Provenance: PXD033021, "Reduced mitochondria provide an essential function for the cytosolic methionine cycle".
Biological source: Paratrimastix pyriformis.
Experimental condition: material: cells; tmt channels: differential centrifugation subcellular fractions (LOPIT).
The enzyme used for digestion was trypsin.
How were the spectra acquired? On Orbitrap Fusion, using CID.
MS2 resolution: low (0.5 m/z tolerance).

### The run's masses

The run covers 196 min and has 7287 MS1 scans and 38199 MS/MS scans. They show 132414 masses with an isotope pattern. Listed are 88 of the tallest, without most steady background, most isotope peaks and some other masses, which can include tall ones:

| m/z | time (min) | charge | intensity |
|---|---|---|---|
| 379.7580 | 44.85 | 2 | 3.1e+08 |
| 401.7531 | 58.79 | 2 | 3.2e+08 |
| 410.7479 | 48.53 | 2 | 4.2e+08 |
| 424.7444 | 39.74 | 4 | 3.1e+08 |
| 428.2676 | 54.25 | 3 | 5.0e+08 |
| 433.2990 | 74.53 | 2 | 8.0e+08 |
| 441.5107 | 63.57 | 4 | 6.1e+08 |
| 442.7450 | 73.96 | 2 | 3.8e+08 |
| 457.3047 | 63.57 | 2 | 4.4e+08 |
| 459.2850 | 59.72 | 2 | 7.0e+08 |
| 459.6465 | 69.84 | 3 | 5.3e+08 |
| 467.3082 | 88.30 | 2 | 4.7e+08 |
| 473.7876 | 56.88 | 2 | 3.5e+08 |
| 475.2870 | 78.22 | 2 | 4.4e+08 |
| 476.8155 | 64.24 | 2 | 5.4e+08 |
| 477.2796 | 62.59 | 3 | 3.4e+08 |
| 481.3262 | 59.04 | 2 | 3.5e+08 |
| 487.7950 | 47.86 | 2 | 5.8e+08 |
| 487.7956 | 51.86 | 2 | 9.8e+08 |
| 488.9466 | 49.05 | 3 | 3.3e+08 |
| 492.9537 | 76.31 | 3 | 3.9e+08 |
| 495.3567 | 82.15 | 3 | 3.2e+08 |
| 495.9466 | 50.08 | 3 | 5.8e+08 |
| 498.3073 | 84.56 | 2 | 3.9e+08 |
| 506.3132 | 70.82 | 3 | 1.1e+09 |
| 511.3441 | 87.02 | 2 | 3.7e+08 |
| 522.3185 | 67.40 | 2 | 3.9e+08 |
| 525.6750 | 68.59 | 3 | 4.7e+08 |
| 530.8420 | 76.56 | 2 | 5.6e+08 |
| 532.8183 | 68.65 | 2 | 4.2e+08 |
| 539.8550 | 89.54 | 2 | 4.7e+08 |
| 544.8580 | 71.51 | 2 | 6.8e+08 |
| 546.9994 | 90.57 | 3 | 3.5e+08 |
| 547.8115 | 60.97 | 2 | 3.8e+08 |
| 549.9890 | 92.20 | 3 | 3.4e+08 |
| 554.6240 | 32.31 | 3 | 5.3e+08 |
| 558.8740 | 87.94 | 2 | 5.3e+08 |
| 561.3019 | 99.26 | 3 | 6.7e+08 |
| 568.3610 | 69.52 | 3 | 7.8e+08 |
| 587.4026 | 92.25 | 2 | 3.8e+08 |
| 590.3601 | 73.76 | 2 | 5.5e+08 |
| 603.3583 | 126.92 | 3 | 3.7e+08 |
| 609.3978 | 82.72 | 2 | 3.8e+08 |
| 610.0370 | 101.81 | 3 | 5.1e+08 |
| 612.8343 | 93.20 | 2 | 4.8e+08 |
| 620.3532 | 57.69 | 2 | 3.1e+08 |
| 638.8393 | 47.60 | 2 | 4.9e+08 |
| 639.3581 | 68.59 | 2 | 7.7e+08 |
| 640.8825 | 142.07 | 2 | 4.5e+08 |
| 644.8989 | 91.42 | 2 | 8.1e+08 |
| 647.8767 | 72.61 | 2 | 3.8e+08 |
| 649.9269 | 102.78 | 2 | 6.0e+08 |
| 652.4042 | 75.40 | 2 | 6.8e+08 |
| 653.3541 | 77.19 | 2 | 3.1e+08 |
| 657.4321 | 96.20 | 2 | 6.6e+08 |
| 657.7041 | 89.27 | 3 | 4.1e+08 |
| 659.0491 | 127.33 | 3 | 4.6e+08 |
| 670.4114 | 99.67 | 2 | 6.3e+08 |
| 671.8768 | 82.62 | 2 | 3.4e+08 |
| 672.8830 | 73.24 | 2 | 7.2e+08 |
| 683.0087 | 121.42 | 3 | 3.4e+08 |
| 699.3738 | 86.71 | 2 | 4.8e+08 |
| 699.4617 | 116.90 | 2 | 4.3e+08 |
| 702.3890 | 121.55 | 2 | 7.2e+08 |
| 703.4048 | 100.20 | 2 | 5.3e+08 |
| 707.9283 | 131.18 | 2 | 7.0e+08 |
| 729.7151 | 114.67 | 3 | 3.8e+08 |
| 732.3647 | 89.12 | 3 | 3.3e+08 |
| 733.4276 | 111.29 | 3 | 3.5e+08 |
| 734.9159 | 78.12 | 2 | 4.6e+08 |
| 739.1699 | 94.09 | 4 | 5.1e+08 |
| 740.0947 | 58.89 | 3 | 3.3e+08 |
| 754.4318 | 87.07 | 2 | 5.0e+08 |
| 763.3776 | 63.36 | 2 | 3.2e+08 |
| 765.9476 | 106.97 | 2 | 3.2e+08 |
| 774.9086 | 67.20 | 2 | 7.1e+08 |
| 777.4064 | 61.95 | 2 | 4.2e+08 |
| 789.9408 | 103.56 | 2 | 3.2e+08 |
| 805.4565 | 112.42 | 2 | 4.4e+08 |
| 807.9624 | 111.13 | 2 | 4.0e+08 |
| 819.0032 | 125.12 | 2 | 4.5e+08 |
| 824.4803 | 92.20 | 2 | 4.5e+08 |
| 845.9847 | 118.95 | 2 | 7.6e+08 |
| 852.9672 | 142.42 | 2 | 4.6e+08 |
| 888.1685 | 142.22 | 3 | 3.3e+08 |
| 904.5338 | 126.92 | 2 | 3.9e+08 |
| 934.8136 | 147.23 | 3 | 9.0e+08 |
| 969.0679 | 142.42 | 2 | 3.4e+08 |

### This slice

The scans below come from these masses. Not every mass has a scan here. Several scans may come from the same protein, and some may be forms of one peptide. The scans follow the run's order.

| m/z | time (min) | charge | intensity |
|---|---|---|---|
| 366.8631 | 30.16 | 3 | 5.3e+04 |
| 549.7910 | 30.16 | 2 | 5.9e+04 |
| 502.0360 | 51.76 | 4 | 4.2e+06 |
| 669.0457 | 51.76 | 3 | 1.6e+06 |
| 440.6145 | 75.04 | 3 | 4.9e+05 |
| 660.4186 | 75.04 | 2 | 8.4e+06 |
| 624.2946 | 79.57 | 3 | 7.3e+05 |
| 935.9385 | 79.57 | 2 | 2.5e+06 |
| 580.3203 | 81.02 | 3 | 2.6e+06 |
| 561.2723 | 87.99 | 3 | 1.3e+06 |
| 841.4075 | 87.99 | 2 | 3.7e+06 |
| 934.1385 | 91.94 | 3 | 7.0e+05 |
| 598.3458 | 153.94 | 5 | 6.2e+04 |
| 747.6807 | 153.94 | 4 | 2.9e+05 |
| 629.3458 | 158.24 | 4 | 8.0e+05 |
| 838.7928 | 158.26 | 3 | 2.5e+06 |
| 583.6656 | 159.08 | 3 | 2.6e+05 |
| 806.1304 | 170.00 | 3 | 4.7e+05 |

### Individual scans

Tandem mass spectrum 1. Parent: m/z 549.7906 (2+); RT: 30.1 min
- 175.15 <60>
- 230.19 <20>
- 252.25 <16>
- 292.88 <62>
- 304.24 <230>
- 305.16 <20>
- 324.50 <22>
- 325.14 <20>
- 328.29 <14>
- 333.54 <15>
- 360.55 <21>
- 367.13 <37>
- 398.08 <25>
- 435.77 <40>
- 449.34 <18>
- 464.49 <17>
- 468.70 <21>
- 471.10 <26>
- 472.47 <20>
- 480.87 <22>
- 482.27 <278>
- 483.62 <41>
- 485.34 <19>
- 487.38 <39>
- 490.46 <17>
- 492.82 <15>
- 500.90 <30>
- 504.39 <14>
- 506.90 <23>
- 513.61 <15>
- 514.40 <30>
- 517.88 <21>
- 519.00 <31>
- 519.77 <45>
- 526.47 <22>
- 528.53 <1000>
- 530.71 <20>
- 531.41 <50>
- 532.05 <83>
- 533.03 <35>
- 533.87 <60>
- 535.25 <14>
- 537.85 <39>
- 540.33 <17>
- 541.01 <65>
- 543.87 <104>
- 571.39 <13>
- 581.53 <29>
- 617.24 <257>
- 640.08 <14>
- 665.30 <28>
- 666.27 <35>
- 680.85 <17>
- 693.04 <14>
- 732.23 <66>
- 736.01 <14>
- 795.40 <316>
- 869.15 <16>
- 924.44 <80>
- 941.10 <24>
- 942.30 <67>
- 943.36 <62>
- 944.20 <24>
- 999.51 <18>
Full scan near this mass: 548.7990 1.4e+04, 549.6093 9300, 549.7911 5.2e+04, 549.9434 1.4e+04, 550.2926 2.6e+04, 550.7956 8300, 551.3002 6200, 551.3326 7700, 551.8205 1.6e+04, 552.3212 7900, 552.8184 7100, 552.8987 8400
Peak annotations:
175.15 y1
304.24 y2
367.13 b1
482.27 b2
617.24 y5
666.27 b4
732.23 y6
795.40 b5
924.44 b6
Peptide call: [TMT6plex]-HDALEER [fairly high, 85%]
Source protein: Coiled-coil domain-containing protein (DUF2037) (PAPYR_3287, A0ABQ8UQC3)

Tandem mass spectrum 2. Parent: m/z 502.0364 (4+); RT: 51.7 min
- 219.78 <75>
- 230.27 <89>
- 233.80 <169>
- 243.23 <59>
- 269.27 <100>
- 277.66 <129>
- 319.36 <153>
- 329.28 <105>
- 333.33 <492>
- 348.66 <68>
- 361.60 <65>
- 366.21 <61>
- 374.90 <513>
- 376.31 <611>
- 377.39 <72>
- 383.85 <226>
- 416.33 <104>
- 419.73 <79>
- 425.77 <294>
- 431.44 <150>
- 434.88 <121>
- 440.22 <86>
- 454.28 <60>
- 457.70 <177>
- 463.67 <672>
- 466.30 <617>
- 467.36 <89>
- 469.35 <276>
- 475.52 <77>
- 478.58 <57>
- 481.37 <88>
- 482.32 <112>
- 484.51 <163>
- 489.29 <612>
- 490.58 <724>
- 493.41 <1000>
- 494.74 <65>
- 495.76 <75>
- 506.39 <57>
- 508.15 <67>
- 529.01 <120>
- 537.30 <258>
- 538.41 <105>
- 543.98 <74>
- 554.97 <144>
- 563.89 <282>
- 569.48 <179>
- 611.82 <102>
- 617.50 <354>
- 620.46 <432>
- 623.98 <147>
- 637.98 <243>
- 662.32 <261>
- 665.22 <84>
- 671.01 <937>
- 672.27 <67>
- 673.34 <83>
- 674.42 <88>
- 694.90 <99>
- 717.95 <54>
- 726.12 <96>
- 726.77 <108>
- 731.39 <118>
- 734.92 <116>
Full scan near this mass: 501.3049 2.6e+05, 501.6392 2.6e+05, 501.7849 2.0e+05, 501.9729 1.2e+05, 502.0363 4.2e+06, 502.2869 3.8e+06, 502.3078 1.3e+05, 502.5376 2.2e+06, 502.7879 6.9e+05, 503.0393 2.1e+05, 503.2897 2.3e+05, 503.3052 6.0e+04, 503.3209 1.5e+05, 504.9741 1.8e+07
Peak annotations:
233.80 b2++
269.27 b3++
329.28 b1
333.33 b4++ or y6+++
366.21 y4++
376.31 y1
377.39 y1 M+1
383.85 b5++
431.44 b6-H2O++
434.88 y5++
440.22 b6++
463.67 b10+++
466.30 b2
467.36 b2 M+1
489.29 y2
495.76 b7-H2O++
537.30 b3
538.41 b3 M+1
563.89 y7++
569.48 b8++
617.50 y3
620.46 y8++
637.98 b9++
671.01 y9++
694.90 b10++
731.39 y4
734.92 y10++
Peptide call: [TMT6plex]-VHAQTLEEHNQLK[TMT6plex] [high, 99%]
Source protein: 26S proteasome non-ATPase regulatory subunit 12 (PAPYR_10374, A0ABQ8U633)

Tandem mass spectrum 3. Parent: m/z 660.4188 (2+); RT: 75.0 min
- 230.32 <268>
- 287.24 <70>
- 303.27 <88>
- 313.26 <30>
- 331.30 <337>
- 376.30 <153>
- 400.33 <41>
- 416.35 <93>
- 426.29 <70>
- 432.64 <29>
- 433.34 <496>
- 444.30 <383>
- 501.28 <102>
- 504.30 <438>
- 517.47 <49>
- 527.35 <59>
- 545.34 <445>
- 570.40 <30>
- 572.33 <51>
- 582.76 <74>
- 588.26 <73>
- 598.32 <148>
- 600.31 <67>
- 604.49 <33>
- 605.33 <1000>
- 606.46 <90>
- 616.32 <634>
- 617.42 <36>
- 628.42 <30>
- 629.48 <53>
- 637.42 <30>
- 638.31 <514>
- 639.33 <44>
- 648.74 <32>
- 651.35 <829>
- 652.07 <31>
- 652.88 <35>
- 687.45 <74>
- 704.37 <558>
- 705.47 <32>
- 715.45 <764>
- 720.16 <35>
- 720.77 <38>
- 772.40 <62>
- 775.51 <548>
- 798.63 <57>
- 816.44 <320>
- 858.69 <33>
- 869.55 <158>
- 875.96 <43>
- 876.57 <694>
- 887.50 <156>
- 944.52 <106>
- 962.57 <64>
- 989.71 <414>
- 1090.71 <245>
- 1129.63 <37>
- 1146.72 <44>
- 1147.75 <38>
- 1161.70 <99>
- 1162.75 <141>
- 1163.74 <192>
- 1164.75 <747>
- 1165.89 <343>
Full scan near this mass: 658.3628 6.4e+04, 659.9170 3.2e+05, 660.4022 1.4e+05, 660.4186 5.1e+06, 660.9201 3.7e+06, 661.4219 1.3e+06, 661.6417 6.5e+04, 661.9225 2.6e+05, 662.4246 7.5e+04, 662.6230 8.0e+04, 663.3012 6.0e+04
Peak annotations:
303.27 a1
331.30 b1
376.30 y1
416.35 a2
426.29 b2-H2O
433.34 y2
444.30 b2
504.30 y3
517.47 a3
527.35 b3-H2O
545.34 b3
598.32 b4-H2O
605.33 y4
606.46 y4 M+1
616.32 b4
617.42 b4 M+1
651.35 precursor-H2O++
704.37 y5
705.47 y5 M+1
715.45 b5
775.51 y6
798.63 b6-H2O
816.44 b6
869.55 b7-H2O
876.57 y7
887.50 b7
944.52 b8
989.71 y8
Peptide call: [TMT6plex]-TLTAVTAGK[TMT6plex] [high, 99%]
Source protein: 26S proteasome non-ATPase regulatory subunit 12 (PAPYR_10374, A0ABQ8U633)

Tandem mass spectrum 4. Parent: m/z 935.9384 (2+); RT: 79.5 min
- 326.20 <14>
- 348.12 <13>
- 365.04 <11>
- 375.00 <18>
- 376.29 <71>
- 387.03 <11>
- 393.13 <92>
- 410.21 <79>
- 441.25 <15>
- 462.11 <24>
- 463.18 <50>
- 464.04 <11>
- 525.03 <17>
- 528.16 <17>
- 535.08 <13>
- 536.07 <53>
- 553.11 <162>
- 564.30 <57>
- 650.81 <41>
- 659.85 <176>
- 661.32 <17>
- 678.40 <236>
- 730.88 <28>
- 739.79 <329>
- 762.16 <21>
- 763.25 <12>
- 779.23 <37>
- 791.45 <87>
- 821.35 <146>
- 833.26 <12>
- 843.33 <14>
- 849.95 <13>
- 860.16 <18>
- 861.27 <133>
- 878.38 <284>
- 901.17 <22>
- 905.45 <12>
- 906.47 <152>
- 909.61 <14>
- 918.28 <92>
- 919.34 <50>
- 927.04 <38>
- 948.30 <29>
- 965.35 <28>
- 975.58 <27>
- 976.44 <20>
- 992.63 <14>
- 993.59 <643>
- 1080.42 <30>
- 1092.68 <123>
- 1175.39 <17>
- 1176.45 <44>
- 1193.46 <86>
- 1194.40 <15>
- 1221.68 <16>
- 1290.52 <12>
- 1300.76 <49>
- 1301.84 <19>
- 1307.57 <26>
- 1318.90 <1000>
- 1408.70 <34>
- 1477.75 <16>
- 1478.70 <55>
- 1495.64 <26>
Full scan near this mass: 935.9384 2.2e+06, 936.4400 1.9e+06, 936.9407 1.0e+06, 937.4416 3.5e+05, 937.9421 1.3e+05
Peak annotations:
376.29 y1
393.13 b3
463.18 y2
464.04 y2 M+1
536.07 b4-NH3
553.11 b4
564.30 y3
650.81 y10-H2O++
659.85 y10++
678.40 y4
730.88 y11-H2O++
739.79 y11++
762.16 b6-NH3
763.25 b6-NH3 M+1
779.23 b6
791.45 y5
821.35 y12++
861.27 b7-NH3
878.38 b7 or y13++
906.47 y6
927.04 precursor-H2O++
948.30 b8-NH3
965.35 b8
975.58 y7-H2O
993.59 y7
1080.42 b9
1092.68 y8
1176.45 b10-NH3
1193.46 b10
1194.40 b10 M+1
1300.76 y10-H2O
1301.84 y10-H2O M+1
1307.57 b11
1318.90 y10
1408.70 b12
1478.70 y11
1495.64 b13
Peptide call: DNYC[Carbamidomethyl]PEVSDINTSK[TMT6plex] [high, 99%]
Source protein: 40S ribosomal protein S17-B (PAPYR_7054, A0ABQ8UDV4)

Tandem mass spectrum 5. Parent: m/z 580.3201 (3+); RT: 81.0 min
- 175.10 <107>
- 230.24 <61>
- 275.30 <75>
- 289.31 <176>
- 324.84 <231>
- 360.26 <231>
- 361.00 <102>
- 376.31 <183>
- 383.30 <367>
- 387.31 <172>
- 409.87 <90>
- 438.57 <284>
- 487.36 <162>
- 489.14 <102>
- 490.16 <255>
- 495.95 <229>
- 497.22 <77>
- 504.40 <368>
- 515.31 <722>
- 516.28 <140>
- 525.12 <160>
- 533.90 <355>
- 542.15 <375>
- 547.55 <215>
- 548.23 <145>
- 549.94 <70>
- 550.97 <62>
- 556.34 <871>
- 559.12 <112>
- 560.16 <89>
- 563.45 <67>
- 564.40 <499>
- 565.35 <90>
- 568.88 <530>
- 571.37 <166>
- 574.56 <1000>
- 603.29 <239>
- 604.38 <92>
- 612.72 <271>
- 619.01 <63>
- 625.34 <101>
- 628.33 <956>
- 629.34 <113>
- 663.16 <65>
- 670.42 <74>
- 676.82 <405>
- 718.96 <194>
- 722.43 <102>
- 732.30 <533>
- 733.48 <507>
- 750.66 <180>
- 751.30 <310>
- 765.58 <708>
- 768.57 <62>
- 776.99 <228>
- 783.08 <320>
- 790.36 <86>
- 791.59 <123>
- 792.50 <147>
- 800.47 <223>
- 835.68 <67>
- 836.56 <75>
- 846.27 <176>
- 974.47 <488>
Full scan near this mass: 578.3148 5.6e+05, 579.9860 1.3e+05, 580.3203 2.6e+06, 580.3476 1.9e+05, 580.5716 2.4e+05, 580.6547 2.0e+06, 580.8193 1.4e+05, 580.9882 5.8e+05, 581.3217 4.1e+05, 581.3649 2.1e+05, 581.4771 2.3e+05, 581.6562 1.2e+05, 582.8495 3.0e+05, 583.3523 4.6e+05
Peak annotations:
175.10 y1
383.30 y6++
387.31 y3
490.16 b2
497.22 y4-H2O
504.40 y8++
515.31 y4
516.28 y4 M+1
556.34 b7++
568.88 y9++
574.56 precursor-H2O+++
603.29 b3
604.38 b3 M+1
612.72 b8++
625.34 y10++
628.33 y5
629.34 y5 M+1
676.82 b9++
732.30 b4
783.08 b11++
846.27 b5
974.47 b6
Peptide call: [TMT6plex]-MELENQHIQLVR [high, 99%]
Source protein: 26S proteasome non-ATPase regulatory subunit 12 (PAPYR_10374, A0ABQ8U633)

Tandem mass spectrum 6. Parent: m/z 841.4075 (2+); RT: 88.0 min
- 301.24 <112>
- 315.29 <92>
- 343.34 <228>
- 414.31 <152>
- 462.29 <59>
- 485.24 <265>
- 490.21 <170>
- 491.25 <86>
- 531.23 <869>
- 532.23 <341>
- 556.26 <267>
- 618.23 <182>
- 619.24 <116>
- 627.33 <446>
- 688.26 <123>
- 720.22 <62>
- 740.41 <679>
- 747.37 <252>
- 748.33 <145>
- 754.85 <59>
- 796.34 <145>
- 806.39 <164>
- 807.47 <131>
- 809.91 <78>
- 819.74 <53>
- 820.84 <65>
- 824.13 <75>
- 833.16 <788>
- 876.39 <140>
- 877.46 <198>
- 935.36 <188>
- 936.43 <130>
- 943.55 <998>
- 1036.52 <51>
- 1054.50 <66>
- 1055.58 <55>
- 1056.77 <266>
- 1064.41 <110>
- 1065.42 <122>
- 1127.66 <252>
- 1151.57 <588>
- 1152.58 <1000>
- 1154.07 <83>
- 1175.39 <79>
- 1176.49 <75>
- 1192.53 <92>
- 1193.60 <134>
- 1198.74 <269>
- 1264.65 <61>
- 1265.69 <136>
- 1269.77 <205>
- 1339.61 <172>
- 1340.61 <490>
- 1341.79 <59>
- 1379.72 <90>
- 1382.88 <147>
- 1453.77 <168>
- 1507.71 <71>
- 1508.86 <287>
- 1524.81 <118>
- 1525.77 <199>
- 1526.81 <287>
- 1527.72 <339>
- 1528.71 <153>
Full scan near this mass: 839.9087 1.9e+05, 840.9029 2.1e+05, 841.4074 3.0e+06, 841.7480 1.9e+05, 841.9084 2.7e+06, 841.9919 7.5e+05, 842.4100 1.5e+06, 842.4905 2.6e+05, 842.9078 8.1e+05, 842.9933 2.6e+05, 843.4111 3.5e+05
Peak annotations:
315.29 a1
343.34 b1
462.29 a2
490.21 b2
531.23 y4
532.23 y4 M+1
618.23 b3
747.37 b4
748.33 b4 M+1
806.39 y6
876.39 b5
935.36 y7
936.43 y7 M+1
1036.52 b6
1064.41 y8
1151.57 b7
1175.39 y9-NH3
1192.53 y9
1264.65 b8
1339.61 y10
1507.71 b10
Peptide call: [TMT6plex]-LFQEEC[Carbamidomethyl]DLNER [high, 99%]
Source protein: Coiled-coil domain-containing protein (DUF2037) (PAPYR_3287, A0ABQ8UQC3)

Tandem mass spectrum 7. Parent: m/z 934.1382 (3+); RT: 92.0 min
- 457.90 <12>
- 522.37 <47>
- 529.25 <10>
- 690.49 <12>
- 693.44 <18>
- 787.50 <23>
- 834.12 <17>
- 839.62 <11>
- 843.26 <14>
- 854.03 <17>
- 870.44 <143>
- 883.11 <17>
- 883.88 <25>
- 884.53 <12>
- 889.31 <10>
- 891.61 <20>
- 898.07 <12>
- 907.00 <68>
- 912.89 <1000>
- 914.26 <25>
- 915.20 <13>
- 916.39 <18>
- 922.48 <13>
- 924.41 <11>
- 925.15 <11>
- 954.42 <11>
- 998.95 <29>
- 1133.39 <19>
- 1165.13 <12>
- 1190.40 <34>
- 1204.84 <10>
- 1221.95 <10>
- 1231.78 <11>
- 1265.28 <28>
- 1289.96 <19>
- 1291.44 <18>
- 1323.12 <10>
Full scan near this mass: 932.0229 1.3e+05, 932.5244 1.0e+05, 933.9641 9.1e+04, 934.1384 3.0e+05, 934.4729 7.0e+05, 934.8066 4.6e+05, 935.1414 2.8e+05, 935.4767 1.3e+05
Peak annotations:
522.37 y8++
787.50 b5-H2O
870.44 b14-H2O++
914.26 y7
915.20 y7 M+1
1265.28 b20++
Peptide call: [TMT6plex]-Q[Deamidated]LGM[Oxidation]ETLPGLEVQDEQQETRPR [very low, 35%]; alternatively [TMT6plex]-QLGM[Oxidation]ETLPGLEVQ[Deamidated]DEQQETRPR [very low, 25%]; alternatively [TMT6plex]-QLGM[Oxidation]ETLPGLEVQDEQQ[Deamidated]ETRPR [very low, 10%]; alternatively [TMT6plex]-QLGM[Oxidation]ETLPGLEVQDEQ[Deamidated]QETRPR [very low, 5%]
Source protein: 40S ribosomal protein S17-B (PAPYR_7054, A0ABQ8UDV4), if the peptide is right

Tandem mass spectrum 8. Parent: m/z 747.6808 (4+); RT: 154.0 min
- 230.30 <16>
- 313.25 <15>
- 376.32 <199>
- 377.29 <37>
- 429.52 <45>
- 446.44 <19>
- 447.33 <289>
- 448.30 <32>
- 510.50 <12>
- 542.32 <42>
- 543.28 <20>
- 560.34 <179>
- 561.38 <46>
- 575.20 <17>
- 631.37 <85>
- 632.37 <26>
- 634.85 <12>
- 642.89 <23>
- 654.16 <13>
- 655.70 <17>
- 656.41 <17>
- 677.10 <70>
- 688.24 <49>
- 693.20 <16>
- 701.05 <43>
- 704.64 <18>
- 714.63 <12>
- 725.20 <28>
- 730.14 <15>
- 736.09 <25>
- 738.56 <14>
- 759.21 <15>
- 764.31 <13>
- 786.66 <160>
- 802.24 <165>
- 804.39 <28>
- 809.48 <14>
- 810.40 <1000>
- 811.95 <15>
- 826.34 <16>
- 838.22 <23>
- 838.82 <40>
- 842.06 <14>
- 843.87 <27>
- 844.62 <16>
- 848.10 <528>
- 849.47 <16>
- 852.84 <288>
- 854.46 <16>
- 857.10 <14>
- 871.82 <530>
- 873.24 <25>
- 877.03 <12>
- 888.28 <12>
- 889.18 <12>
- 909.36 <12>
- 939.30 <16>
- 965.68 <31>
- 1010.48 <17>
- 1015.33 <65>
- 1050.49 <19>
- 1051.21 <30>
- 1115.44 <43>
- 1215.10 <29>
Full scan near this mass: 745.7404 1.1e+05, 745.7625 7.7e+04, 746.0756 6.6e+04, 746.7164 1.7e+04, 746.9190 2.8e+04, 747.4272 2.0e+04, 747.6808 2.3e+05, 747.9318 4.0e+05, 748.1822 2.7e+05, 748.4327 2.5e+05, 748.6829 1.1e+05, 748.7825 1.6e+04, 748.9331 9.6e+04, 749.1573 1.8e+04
Peak annotations:
376.32 y1
377.29 y1 M+1
447.33 y2
448.30 y2 M+1
542.32 y3-H2O
543.28 y3-H2O M+1
560.34 y3
561.38 y3 M+1
631.37 y4
632.37 y4 M+1
642.89 y10++
688.24 b10++
786.66 b19+++
802.24 b12++
810.40 b20+++
848.10 b21+++
852.84 b13++
871.82 b22+++
965.68 b15++
1015.33 b16++
1115.44 b18++
Peptide call: [TMT6plex]-IHIAHFAELLDLTPEVAEQALAK[TMT6plex] [high, 99%]
Source protein: 26S proteasome non-ATPase regulatory subunit 12 (PAPYR_10374, A0ABQ8U633)

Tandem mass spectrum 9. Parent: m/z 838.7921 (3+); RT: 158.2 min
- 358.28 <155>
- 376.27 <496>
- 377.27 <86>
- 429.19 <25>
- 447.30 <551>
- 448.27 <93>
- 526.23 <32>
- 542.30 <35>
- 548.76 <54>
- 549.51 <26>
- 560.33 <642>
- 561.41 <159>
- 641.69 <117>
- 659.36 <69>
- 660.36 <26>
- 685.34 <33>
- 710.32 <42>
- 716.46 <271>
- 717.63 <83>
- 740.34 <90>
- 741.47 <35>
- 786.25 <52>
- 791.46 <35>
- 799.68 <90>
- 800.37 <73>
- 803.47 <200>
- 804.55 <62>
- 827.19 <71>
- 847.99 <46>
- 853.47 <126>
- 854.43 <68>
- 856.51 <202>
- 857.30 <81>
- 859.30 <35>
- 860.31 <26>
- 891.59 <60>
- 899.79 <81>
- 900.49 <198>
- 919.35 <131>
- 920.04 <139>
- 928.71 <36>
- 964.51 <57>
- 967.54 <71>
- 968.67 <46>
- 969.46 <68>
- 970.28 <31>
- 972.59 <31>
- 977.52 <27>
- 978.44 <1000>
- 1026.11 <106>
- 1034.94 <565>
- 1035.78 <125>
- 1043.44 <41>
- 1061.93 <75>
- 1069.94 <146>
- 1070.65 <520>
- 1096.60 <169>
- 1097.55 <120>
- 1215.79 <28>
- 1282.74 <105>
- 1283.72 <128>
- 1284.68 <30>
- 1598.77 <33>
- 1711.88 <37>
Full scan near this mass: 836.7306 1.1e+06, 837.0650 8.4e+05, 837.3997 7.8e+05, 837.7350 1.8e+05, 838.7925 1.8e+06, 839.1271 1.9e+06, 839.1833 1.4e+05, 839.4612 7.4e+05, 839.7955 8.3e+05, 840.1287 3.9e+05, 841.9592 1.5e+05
Peak annotations:
358.28 b1 or y1-H2O
376.27 y1
377.27 y1 M+1
447.30 y2
448.27 y2 M+1
526.23 b3
542.30 y3-H2O
560.33 y3
561.41 y3 M+1
641.69 b9++
659.36 y4
660.36 y4 M+1
685.34 b10++
716.46 y5
717.63 y5 M+1
740.34 b5
741.47 b5 M+1
799.68 b12++
803.47 y6
804.55 y6 M+1
853.47 b6
854.43 b6 M+1
856.51 b13++
899.79 b14++
919.35 b15-H2O++
967.54 b7
968.67 b7 M+1
978.44 b16++
1034.94 b17++
1069.94 b18++
1096.60 b8
1097.55 b8 M+1
1282.74 b9
1598.77 b12
1711.88 b13
Peptide call: [TMT6plex]-QPADVLNEWSNDLSGVLAK[TMT6plex] [high, 99%]
Source protein: 26S proteasome non-ATPase regulatory subunit 12 (PAPYR_10374, A0ABQ8U633)

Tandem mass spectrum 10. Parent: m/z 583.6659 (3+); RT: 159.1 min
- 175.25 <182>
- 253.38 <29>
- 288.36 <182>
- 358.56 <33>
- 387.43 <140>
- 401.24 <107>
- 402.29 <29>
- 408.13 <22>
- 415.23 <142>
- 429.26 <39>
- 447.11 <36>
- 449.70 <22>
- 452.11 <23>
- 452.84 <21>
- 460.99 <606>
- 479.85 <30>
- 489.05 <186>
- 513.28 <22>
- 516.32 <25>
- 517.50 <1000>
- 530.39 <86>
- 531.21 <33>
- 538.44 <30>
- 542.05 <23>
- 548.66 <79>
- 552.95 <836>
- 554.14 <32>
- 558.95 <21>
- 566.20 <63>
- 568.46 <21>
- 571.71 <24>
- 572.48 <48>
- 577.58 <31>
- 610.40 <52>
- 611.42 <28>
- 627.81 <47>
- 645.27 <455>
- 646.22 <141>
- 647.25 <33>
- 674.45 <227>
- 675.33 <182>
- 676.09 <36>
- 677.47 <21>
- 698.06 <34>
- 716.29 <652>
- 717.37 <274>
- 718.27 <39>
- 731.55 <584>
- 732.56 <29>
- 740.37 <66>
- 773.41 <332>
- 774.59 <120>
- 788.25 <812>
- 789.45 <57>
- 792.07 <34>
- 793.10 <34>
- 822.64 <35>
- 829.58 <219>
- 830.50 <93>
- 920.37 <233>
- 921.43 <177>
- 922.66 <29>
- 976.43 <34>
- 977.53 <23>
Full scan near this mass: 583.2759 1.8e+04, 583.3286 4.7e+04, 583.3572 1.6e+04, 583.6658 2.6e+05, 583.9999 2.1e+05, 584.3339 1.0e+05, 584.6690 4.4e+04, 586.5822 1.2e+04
Peak annotations:
175.25 y1
288.36 y2
387.43 b5++
401.24 y3
402.29 y3 M+1
415.23 y7++
460.99 b6++
489.05 y8++
513.28 y4-NH3
517.50 b7++
530.39 y4
531.21 y4 M+1
538.44 y9++
552.95 b8++
610.40 b9++
645.27 y5
646.22 y5 M+1
674.45 b4
716.29 y6
717.37 y6 M+1
731.55 b11++
773.41 b5
774.59 b5 M+1
788.25 b12++
829.58 y7
830.50 y7 M+1
920.37 b6
976.43 y8
977.53 y8 M+1
Peptide call: [TMT6plex]-MVVDVFLADEIIR [high, 99%]
Source protein: 26S proteasome non-ATPase regulatory subunit 12 (PAPYR_10374, A0ABQ8U633)

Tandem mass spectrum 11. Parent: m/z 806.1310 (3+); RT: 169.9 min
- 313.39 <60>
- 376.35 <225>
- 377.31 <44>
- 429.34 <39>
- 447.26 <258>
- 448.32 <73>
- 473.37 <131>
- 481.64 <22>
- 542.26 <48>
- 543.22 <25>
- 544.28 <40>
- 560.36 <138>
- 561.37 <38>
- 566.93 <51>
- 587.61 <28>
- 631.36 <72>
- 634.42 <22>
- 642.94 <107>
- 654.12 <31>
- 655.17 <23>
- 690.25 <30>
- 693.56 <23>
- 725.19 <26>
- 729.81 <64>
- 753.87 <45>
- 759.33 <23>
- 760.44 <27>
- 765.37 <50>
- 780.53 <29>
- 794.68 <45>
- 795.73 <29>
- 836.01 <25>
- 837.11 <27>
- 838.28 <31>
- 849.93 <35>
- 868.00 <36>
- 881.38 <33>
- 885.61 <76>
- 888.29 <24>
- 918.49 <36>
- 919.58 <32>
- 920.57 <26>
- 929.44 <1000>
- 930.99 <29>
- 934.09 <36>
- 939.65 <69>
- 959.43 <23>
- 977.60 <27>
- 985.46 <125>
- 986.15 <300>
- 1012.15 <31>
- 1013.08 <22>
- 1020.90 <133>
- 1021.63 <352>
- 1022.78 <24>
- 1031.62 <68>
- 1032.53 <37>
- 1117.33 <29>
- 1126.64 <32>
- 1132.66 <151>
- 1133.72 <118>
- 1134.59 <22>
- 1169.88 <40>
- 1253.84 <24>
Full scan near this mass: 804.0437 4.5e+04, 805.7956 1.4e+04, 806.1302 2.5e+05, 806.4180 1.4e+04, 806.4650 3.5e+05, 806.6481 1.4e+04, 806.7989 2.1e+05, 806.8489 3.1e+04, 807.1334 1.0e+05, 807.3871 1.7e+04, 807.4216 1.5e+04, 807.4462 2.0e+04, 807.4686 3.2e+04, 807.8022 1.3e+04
Compared with scan 8, this peptide measures about 571.32 Da lighter. Shared peaks include scan 8's y1, y2, y3, y4 and y10++.
Peak annotations:
376.35 y1
429.34 y2-H2O
447.26 y2
560.36 y3
561.37 y3 M+1
631.36 y4
642.94 y10++
693.56 y11++
918.49 b6
929.44 b15++
985.46 b16++ or y16++
1020.90 y17++ or b17++
1031.62 b7
1032.53 b7 M+1
1132.66 b8
1133.72 b8 M+1
Peptide call: [TMT6plex]-FAELLDLTPEVAEQALAK[TMT6plex] [high, 99%]
Source protein: 26S proteasome non-ATPase regulatory subunit 12 (PAPYR_10374, A0ABQ8U633)

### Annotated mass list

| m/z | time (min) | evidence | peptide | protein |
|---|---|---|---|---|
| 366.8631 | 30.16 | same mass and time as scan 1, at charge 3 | [TMT6plex]-HDALEER | Coiled-coil domain-containing protein (DUF2037) (A0ABQ8UQC3) |
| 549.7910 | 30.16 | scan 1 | [TMT6plex]-HDALEER | Coiled-coil domain-containing protein (DUF2037) (A0ABQ8UQC3) |
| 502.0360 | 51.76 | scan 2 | [TMT6plex]-VHAQTLEEHNQLK[TMT6plex] | 26S proteasome non-ATPase regulatory subunit 12 (A0ABQ8U633) |
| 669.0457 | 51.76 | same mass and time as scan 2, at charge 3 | [TMT6plex]-VHAQTLEEHNQLK[TMT6plex] | 26S proteasome non-ATPase regulatory subunit 12 (A0ABQ8U633) |
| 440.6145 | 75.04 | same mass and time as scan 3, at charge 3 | [TMT6plex]-TLTAVTAGK[TMT6plex] | 26S proteasome non-ATPase regulatory subunit 12 (A0ABQ8U633) |
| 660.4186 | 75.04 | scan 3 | [TMT6plex]-TLTAVTAGK[TMT6plex] | 26S proteasome non-ATPase regulatory subunit 12 (A0ABQ8U633) |
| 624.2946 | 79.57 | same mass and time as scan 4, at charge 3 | DNYC[Carbamidomethyl]PEVSDINTSK[TMT6plex] | 40S ribosomal protein S17-B (A0ABQ8UDV4) |
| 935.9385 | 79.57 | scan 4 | DNYC[Carbamidomethyl]PEVSDINTSK[TMT6plex] | 40S ribosomal protein S17-B (A0ABQ8UDV4) |
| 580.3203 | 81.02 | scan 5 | [TMT6plex]-MELENQHIQLVR | 26S proteasome non-ATPase regulatory subunit 12 (A0ABQ8U633) |
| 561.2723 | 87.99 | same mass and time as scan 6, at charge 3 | [TMT6plex]-LFQEEC[Carbamidomethyl]DLNER | Coiled-coil domain-containing protein (DUF2037) (A0ABQ8UQC3) |
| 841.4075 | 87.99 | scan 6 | [TMT6plex]-LFQEEC[Carbamidomethyl]DLNER | Coiled-coil domain-containing protein (DUF2037) (A0ABQ8UQC3) |
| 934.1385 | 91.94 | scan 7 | [TMT6plex]-Q[Deamidated]LGM[Oxidation]ETLPGLEVQDEQQETRPR (only a guess) | 40S ribosomal protein S17-B (A0ABQ8UDV4), if the peptide is right |
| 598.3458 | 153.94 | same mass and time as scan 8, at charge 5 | [TMT6plex]-IHIAHFAELLDLTPEVAEQALAK[TMT6plex] | 26S proteasome non-ATPase regulatory subunit 12 (A0ABQ8U633) |
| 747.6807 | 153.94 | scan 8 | [TMT6plex]-IHIAHFAELLDLTPEVAEQALAK[TMT6plex] | 26S proteasome non-ATPase regulatory subunit 12 (A0ABQ8U633) |
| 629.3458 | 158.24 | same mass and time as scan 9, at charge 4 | [TMT6plex]-QPADVLNEWSNDLSGVLAK[TMT6plex] | 26S proteasome non-ATPase regulatory subunit 12 (A0ABQ8U633) |
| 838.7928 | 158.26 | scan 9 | [TMT6plex]-QPADVLNEWSNDLSGVLAK[TMT6plex] | 26S proteasome non-ATPase regulatory subunit 12 (A0ABQ8U633) |
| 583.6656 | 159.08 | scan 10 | [TMT6plex]-MVVDVFLADEIIR | 26S proteasome non-ATPase regulatory subunit 12 (A0ABQ8U633) |
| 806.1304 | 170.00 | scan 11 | [TMT6plex]-FAELLDLTPEVAEQALAK[TMT6plex] | 26S proteasome non-ATPase regulatory subunit 12 (A0ABQ8U633) |

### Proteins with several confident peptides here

- Scans 1 and 6: 2 peptides of Coiled-coil domain-containing protein (DUF2037) (PAPYR_3287, A0ABQ8UQC3). These scans cover residues 636-642 and 659-669 of its 768 residues.
- Scans 2, 3, 5, 8, 9, 10 and 11: 7 peptides of 26S proteasome non-ATPase regulatory subunit 12 (PAPYR_10374, A0ABQ8U633). These scans cover residues 96-129, 313-325, 393-415 and 440-458 of its 487 residues.